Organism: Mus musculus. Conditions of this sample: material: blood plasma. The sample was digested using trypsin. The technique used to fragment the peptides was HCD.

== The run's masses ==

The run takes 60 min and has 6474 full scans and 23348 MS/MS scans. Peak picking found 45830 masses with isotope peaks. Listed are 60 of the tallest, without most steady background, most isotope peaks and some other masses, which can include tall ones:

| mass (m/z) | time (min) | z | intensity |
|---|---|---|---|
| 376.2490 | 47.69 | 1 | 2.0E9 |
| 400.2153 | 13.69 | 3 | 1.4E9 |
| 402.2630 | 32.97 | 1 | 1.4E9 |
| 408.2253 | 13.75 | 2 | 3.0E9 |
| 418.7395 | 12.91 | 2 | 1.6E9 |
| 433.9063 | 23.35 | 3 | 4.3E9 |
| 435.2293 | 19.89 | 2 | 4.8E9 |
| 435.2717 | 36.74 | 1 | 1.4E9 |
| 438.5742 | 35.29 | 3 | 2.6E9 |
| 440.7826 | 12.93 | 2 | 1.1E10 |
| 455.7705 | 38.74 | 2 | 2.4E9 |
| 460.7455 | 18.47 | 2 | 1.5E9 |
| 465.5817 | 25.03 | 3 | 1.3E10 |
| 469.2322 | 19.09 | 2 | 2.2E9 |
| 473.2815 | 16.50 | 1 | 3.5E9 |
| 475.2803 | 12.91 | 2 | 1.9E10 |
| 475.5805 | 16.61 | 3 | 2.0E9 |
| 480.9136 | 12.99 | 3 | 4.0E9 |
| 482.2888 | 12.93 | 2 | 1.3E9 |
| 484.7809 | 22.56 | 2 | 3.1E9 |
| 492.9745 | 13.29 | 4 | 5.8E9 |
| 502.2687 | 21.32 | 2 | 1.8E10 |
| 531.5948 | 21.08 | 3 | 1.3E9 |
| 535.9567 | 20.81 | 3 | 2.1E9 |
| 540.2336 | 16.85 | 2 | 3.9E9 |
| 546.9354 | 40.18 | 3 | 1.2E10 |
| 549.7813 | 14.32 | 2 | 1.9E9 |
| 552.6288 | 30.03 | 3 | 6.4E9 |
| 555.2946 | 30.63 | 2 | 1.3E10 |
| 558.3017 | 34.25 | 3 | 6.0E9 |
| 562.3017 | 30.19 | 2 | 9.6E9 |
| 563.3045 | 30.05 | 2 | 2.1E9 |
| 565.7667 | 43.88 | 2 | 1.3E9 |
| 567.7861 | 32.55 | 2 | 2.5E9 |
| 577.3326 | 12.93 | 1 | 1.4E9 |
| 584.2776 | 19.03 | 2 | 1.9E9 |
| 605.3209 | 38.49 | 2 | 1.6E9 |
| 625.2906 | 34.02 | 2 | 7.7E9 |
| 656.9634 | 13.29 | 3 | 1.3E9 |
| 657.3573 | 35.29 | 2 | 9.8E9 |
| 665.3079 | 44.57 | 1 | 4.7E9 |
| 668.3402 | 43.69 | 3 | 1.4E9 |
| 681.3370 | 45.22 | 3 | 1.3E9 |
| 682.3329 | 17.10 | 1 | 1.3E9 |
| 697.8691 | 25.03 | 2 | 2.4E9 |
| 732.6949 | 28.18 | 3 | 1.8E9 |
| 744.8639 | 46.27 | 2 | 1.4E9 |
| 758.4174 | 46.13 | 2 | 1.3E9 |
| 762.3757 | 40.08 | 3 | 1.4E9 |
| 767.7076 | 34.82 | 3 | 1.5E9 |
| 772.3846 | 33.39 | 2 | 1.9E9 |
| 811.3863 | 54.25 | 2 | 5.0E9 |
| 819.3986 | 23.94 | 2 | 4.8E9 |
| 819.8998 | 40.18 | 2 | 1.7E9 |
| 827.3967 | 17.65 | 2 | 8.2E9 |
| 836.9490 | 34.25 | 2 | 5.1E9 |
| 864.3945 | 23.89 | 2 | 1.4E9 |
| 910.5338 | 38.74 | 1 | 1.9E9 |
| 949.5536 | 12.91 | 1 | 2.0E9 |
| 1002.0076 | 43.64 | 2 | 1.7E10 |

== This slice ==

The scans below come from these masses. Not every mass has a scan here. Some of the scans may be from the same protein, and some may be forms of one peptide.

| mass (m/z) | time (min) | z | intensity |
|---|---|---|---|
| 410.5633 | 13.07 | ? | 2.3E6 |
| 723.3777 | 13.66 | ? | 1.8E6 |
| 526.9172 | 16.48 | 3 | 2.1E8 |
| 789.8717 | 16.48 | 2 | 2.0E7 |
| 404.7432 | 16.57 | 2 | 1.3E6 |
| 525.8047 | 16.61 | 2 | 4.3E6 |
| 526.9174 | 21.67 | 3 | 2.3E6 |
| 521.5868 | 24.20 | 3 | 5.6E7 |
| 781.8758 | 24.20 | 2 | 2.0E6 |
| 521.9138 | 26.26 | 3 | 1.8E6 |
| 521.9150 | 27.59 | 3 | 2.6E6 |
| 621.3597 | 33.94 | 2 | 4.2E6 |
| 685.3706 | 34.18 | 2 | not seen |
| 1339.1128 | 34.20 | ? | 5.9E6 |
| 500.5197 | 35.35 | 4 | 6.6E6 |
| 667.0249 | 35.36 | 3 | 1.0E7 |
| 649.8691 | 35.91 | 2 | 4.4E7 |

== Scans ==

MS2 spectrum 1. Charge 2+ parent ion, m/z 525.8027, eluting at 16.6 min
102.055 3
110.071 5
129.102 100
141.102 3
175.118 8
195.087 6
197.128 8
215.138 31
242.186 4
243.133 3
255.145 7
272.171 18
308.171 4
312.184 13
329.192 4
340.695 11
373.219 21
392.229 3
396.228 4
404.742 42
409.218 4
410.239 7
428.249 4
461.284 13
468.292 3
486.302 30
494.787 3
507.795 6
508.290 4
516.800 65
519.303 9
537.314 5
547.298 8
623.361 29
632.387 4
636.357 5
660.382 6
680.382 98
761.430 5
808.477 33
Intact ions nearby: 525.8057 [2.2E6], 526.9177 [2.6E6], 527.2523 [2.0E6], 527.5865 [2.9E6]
ID: ELKGHLTPR
How sure: very likely, 90%
Source protein: Apolipoprotein A-IV (Apoa4, P06728)
Fragment matches: a1 102.06, imm. H 110.07, y1 175.12, int GH 195.09, a2 215.14, int LK 242.19, b2 243.13, y2-NH3 255.15, y2 272.17, int GHL 308.17, y5^2 312.18, y6^2 340.70, y3 373.22, y7-NH3^2 396.23, y7^2 404.74, int GHLT 409.22, b4-H2O 410.24, b4 428.25, y8^2 461.28, y4-H2O 468.29, y4 486.30, prec-H2O^2 516.80, b5-H2O 547.30, y5 623.36, b6-H2O 660.38, y6 680.38, b7-H2O 761.43, y7 808.48

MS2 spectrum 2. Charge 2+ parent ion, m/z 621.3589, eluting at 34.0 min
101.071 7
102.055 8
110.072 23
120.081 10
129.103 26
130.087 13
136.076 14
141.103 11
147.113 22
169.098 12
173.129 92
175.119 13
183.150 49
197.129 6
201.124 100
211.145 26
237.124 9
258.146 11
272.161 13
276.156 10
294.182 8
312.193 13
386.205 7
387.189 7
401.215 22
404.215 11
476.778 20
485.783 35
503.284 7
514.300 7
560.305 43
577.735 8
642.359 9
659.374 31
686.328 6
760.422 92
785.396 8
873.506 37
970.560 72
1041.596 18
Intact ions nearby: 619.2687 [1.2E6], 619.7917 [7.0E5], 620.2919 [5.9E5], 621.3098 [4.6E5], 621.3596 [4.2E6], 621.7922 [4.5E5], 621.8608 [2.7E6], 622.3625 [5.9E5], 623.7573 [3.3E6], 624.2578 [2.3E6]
ID: SLAPLTVGVQEK
How sure: near certain, 99%
Source protein: Apolipoprotein A-IV (Apoa4, P06728)
Fragment matches: imm. Q 101.07, imm. E 102.06, y1-H2O 129.10, y1-NH3 130.09, int AP-CO 141.10, y1 147.11, int AP 169.10, a2 173.13, int PL-CO 183.15, b2 201.12, int PL 211.15, y2-H2O 258.15, b3 272.16, y2 276.16, int PLT-H2O 294.18, int PLT 312.19, y3-H2O 386.21, y3-NH3 387.19, y3 404.22, y9-H2O^2 476.78, y9^2 485.78, y4 503.28, y5 560.31, y6 659.37, y7 760.42, y8 873.51, y9 970.56, y10 1041.60

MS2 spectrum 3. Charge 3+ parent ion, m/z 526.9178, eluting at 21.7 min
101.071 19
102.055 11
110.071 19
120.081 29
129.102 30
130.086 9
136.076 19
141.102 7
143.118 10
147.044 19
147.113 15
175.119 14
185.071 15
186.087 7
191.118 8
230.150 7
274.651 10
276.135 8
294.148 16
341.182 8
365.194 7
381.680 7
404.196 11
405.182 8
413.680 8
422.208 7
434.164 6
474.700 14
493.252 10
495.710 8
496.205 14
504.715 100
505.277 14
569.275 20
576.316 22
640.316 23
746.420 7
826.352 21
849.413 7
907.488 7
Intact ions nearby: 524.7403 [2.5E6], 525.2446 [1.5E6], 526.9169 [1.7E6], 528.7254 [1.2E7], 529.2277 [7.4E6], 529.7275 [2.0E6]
ID: LNHQM[Oxidation]EGLAFQM[Oxidation]K
How sure: near certain, 99%
Source protein: Apolipoprotein A-IV (Apoa4, P06728)
Fragment matches: imm. Q 101.07, imm. E 102.06, imm. H 110.07, imm. F 120.08, y1-H2O 129.10, y1-NH3 130.09, y1 147.11, y2-CH4SO 230.15, y2 294.15, b3 365.19, y3-H2O 404.20, y3-NH3 405.18, b7^2 413.68, y3 422.21, b4 493.25, y4-CH4SO 505.28, y4 569.28, y5-CH4SO 576.32, y5 640.32, y7-CH4SO 746.42, b7 826.35

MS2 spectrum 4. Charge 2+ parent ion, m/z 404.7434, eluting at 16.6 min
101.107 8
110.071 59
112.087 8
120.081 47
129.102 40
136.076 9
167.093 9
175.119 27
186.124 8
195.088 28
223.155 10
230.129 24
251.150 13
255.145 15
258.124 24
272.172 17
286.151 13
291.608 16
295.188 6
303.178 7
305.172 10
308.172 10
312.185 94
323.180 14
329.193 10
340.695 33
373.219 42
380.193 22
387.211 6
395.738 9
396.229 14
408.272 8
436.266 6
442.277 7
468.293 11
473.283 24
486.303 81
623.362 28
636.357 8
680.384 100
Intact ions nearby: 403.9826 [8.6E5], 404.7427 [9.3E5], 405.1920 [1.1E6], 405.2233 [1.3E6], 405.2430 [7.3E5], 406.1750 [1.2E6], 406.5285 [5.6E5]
Compared with scan 1, this peptide measures about 242.12 Da lighter. Shared peaks include that scan's y1, y2, y3, y4, y5, y5^2, y6 and y6^2.
ID: KGHLTPR
How sure: near certain, 99%
Source protein: Apolipoprotein A-IV (Apoa4, P06728)
Fragment matches: a1 101.11, imm. H 110.07, imm. R-NH3 112.09, int GH-CO 167.09, y1 175.12, b2 186.12, int GH 195.09, int HL-CO 223.16, int HL 251.15, y2-NH3 255.15, y2 272.17, a3 295.19, y5-H2O^2 303.18, b3-H2O 305.17, int GHL 308.17, y5^2 312.19, b3 323.18, y6^2 340.70, y3 373.22, prec-H2O^2 395.74, prec-NH3^2 396.23, a4 408.27, b4 436.27, y4-H2O 468.29, y4 486.30, y5 623.36, y6 680.38

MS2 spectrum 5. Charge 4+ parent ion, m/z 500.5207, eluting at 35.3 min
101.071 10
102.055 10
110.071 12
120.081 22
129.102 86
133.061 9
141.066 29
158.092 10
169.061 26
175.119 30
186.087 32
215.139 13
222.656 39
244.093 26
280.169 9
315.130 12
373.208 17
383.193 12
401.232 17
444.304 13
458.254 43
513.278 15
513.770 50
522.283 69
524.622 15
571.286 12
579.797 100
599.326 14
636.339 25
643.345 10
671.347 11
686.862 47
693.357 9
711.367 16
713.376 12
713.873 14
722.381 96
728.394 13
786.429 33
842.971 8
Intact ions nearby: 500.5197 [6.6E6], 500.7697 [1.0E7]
ID: ANELKATIDQNLEDLRR
How sure: near certain, 99%
Source protein: Apolipoprotein A-IV (Apoa4, P06728)
Fragment matches: imm. Q 101.07, imm. E 102.06, a2 158.09, b2-NH3 169.06, y1 175.12, b2 186.09, int TI 215.14, y3^2 222.66, int NE 244.09, y4^2 280.17, b3 315.13, y6^2 401.23, y3 444.30, y7^2 458.25, y8-H2O^2 513.28, y8-NH3^2 513.77, y8^2 522.28, y13^3 524.62, y9-NH3^2 571.29, y9^2 579.80, y10^2 636.34, y16^3 643.35, y5-NH3 671.35, y11^2 686.86, b7-NH3 711.37, y12-H2O^2 713.38, y12-NH3^2 713.87, y12^2 722.38, b7 728.39, y13^2 786.43, y14^2 842.97

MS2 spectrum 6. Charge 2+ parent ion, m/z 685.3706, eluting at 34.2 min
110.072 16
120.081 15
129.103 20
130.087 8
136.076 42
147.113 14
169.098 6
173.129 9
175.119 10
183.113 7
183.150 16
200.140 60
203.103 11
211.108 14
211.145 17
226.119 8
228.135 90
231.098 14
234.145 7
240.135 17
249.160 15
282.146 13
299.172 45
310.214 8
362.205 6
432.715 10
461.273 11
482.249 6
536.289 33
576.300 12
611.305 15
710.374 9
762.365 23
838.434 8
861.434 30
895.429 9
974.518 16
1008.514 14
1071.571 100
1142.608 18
ID: NLAPLVE[Carbamidomethyl]DVQSK
How sure: likely, 75%
Lower-ranked matches: anything else, long shot, 25%
Source protein: Apolipoprotein A-IV (Apoa4, P06728), if the peptide is right
Fragment matches: y1-H2O 129.10, y1-NH3 130.09, y1 147.11, int AP 169.10, int PL-CO 183.15, a2 200.14, b2-NH3 211.11, int PL 211.15, b2 228.14, y2 234.15, b3-NH3 282.15, b3 299.17, int PLV 310.21, y3 362.21, y4 461.27, y9^2 536.29, y5 576.30, int PLVE[Carbamidomethyl]D 611.31, int PLVE[Carbamidomethyl]DV 710.37, y6 762.37, y7 861.43, y8 974.52, y9 1071.57, y10 1142.61

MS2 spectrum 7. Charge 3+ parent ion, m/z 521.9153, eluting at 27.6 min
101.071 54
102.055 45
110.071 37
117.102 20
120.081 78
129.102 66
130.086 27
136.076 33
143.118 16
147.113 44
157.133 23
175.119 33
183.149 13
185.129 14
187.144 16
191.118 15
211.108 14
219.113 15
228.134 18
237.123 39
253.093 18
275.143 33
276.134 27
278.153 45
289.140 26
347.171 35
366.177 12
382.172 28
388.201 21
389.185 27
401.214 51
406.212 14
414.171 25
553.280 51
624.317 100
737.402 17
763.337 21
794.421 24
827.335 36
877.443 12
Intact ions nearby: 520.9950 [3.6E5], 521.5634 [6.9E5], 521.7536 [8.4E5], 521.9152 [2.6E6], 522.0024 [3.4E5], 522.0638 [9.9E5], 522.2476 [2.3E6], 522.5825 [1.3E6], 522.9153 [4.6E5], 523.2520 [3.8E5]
ID: LN[Deamidated]HQM[Oxidation]EGLAFQMK
How sure: likely, 70%
Lower-ranked matches: LNHQ[Deamidated]M[Oxidation]EGLAFQMK, long shot, 10%; anything else, long shot, 20%
The peaks do not settle the modification site.
Source protein: Apolipoprotein A-IV (Apoa4, P06728), if the peptide is right
Fragment matches (top candidate): imm. Q 101.07, imm. E 102.06, imm. H 110.07, imm. F 120.08, y1-H2O 129.10, y1-NH3 130.09, y1 147.11, int LA-CO 157.13, int LA 185.13, int AF-CO 191.12, b2-H2O 211.11, int AF 219.11, int N[Deamidated]H 253.09, int FQ 276.13, y2 278.15, int AFQ 347.17, b3 366.18, y3-H2O 388.20, y3-NH3 389.19, y3 406.21, b7^2 414.17, y4 553.28, y5 624.32, y6 737.40, b7-CH4SO 763.34, y7 794.42, b7 827.34

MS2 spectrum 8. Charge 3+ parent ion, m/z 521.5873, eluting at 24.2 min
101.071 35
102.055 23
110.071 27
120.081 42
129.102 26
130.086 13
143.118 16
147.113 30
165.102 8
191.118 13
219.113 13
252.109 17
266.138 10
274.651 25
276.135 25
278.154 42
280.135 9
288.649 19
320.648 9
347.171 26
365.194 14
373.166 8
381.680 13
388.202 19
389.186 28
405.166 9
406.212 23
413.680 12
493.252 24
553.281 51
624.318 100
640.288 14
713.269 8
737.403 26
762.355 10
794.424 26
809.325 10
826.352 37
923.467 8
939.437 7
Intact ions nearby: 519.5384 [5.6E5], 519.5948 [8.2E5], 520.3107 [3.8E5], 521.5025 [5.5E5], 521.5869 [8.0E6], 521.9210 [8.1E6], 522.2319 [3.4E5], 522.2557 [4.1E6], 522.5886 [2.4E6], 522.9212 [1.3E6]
Relative to scan 3, this peptide measures about 15.99 Da lighter. Shared peaks include scan 3's b3, b4, b7, b7^2 and y1. Moved by the same mass: scan 3's y2 to 278.15, y3 to 406.21, y4 to 553.28, y5 to 624.32.
ID: LNHQM[Oxidation]EGLAFQMK
How sure: near certain, 99%
Source protein: Apolipoprotein A-IV (Apoa4, P06728)
Fragment matches: imm. Q 101.07, imm. E 102.06, imm. H 110.07, imm. F 120.08, y1-H2O 129.10, y1-NH3 130.09, y1 147.11, int AF-CO 191.12, int AF 219.11, int NH 252.11, int FQ 276.14, y2 278.15, b5^2 320.65, int AFQ 347.17, b3 365.19, y3-H2O 388.20, y3-NH3 389.19, b7-NH3^2 405.17, y3 406.21, b7^2 413.68, b4 493.25, y4 553.28, y5 624.32, b5 640.29, y6 737.40, b7-CH4SO 762.36, y7 794.42, b7-NH3 809.33, b7 826.35, y8 923.47, b8 939.44

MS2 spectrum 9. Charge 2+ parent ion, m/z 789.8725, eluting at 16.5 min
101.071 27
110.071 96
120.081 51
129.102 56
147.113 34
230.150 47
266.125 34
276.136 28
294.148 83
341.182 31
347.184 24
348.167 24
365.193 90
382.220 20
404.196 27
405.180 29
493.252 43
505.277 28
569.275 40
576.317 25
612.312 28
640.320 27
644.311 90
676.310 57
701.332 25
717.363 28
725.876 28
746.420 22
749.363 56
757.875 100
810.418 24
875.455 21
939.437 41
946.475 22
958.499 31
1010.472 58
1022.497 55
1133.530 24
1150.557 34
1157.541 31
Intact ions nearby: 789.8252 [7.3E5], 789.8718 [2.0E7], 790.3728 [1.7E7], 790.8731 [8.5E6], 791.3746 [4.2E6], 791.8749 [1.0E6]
Same neutral mass as scan 3, in a different charge state, but 5 min earlier. The peaks in common include scan 3's b3, b4, y1, y2 and y4.
ID: LNHQM[Oxidation]EGLAFQM[Oxidation]K
How sure: near certain, 99%
Source protein: Apolipoprotein A-IV (Apoa4, P06728)
Fragment matches: imm. Q 101.07, imm. H 110.07, imm. F 120.08, y1-H2O 129.10, y1 147.11, y2-CH4SO 230.15, int HQ 266.13, y2-H2O 276.14, y2 294.15, b3-H2O 347.18, b3-NH3 348.17, b3 365.19, y3-H2O 404.20, y3-NH3 405.18, b4 493.25, y4-CH4SO 505.28, y4 569.28, y5-CH4SO 576.32, y11-CH4SO^2 644.31, y11^2 676.31, y7-CH4SO 746.42, prec-CH4SO^2 757.88, y7 810.42, b8 939.44, b9-CH4SO 946.48, b9 1010.47, y9-CH4SO 1022.50, y10-CH4SO 1150.56, b10 1157.54

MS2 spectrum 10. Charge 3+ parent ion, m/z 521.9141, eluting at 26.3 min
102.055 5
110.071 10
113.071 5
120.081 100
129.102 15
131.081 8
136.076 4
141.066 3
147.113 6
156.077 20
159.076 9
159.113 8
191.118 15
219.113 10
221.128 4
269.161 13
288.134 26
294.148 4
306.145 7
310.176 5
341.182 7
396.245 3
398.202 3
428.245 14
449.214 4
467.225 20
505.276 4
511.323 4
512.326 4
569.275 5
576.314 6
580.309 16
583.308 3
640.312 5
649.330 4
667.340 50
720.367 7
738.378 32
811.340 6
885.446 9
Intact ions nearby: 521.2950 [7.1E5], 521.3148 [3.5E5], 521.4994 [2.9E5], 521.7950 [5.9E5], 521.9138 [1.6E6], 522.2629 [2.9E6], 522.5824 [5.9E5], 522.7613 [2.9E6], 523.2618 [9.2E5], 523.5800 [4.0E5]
Relative to scan 9, the neutral mass is about 15.01 Da lighter. Shared peaks include scan 9's y1, y2 and y4.
ID: LN[Deamidated]HQMEGLAFQM[Oxidation]K
How sure: toss-up, 60%
Lower-ranked matches: LNHQ[Deamidated]MEGLAFQM[Oxidation]K, long shot, 15%; anything else, long shot, 25%
The peaks do not settle the modification site.
Source protein: Apolipoprotein A-IV (Apoa4, P06728), if the peptide is right
Fragment matches (top candidate): imm. E 102.06, imm. H 110.07, imm. F 120.08, y1-H2O 129.10, y1 147.11, y2 294.15, y4-CH4SO 505.28, y4 569.28, y5-CH4SO 576.31, y5 640.31, b7 811.34

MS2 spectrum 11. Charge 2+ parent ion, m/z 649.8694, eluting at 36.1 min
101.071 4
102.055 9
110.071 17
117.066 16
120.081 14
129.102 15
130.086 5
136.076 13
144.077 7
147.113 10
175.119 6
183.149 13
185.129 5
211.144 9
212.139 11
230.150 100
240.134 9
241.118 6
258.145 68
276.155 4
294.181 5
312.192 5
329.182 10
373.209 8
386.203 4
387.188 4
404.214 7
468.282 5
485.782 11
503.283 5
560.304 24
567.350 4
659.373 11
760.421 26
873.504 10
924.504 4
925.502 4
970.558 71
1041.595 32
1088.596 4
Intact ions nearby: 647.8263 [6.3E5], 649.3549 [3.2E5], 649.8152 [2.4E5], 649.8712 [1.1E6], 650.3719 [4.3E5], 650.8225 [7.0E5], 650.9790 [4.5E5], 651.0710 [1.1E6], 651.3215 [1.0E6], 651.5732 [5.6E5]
Against scan 2, the neutral mass is about 57.02 Da heavier. Recurring here: that scan's y4, y5, y6, y7, y8, y9, y9^2 and y10. Moved by the same mass: scan 2's b2 to 258.15, b3 to 329.18.
ID: [Carbamidomethyl]-SLAPLTVGVQEK
How sure: toss-up, 55%
Lower-ranked matches: anything else, toss-up, 45%
Source protein: Apolipoprotein A-IV (Apoa4, P06728), if the peptide is right
Fragment matches: imm. Q 101.07, imm. E 102.06, a1 117.07, y1-H2O 129.10, y1-NH3 130.09, y1 147.11, int PL-CO 183.15, int LA 185.13, int PL 211.14, a2 230.15, b2-H2O 240.13, b2 258.15, y2 276.16, int PLT-H2O 294.18, int PLT 312.19, b3 329.18, y3-H2O 386.20, y3-NH3 387.19, y3 404.21, int PLTVG 468.28, y9^2 485.78, y4 503.28, y5 560.30, int PLTVGV 567.35, y6 659.37, y7 760.42, y8 873.50, y9 970.56, y10 1041.60

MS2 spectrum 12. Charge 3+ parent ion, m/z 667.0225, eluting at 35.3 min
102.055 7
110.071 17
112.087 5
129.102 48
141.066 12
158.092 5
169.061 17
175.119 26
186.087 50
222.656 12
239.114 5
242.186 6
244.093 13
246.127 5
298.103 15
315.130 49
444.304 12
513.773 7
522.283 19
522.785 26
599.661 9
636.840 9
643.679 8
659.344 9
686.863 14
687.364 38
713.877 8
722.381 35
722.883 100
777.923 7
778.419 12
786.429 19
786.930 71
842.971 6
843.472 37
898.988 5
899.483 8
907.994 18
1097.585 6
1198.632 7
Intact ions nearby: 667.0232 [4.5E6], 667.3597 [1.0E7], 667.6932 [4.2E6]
Same neutral mass as scan 5, in a different charge state and at about the same time. The peaks in common include scan 5's y1, y3, y3^2, y8^2, y11^2, y12^2, y13^2 and y14^2.
ID: ANELKATIDQNLEDLRR
How sure: near certain, 99%
Source protein: Apolipoprotein A-IV (Apoa4, P06728)
Fragment matches: imm. E 102.06, imm. R-NH3 112.09, a2 158.09, b2-NH3 169.06, y1 175.12, b2 186.09, y3^2 222.66, b3-NH3 298.10, b3 315.13, y3 444.30, y8-NH3^2 513.77, y8^2 522.28, y11^2 686.86, y12^2 722.38, y13-NH3^2 777.92, y13-NH3^2 13C 778.42, y13^2 786.43, y14^2 842.97

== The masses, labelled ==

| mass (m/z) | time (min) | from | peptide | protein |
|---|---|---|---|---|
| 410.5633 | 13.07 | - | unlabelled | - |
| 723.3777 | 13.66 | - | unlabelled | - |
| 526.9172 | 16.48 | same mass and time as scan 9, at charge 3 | LNHQM[Oxidation]EGLAFQM[Oxidation]K | Apoa4 |
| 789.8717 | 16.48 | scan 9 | LNHQM[Oxidation]EGLAFQM[Oxidation]K | Apoa4 |
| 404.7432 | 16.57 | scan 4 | KGHLTPR | Apoa4 |
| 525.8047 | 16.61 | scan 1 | ELKGHLTPR | Apoa4 |
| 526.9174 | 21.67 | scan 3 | LNHQM[Oxidation]EGLAFQM[Oxidation]K | Apoa4 |
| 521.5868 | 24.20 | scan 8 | LNHQM[Oxidation]EGLAFQMK | Apoa4 |
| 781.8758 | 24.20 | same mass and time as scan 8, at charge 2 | LNHQM[Oxidation]EGLAFQMK | Apoa4 |
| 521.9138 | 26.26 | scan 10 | LN[Deamidated]HQMEGLAFQM[Oxidation]K (uncertain) | Apoa4, if the peptide is right |
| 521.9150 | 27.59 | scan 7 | LN[Deamidated]HQM[Oxidation]EGLAFQMK (uncertain) | Apoa4, if the peptide is right |
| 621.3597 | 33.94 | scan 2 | SLAPLTVGVQEK | Apoa4 |
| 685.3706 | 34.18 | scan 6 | NLAPLVE[Carbamidomethyl]DVQSK (uncertain) | Apoa4, if the peptide is right |
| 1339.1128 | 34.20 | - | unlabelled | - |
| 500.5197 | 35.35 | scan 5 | ANELKATIDQNLEDLRR | Apoa4 |
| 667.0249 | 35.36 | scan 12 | ANELKATIDQNLEDLRR | Apoa4 |
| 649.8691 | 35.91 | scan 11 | [Carbamidomethyl]-SLAPLTVGVQEK (uncertain) | Apoa4, if the peptide is right |

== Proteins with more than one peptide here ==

- Scans 1, 2, 3, 4, 5, 8, 9 and 12: 5 peptides of Apolipoprotein A-IV (Apoa4, P06728). These scans cover residues 196-246 of its 395 residues. Scans 6, 7, 10 and 11 may belong here too.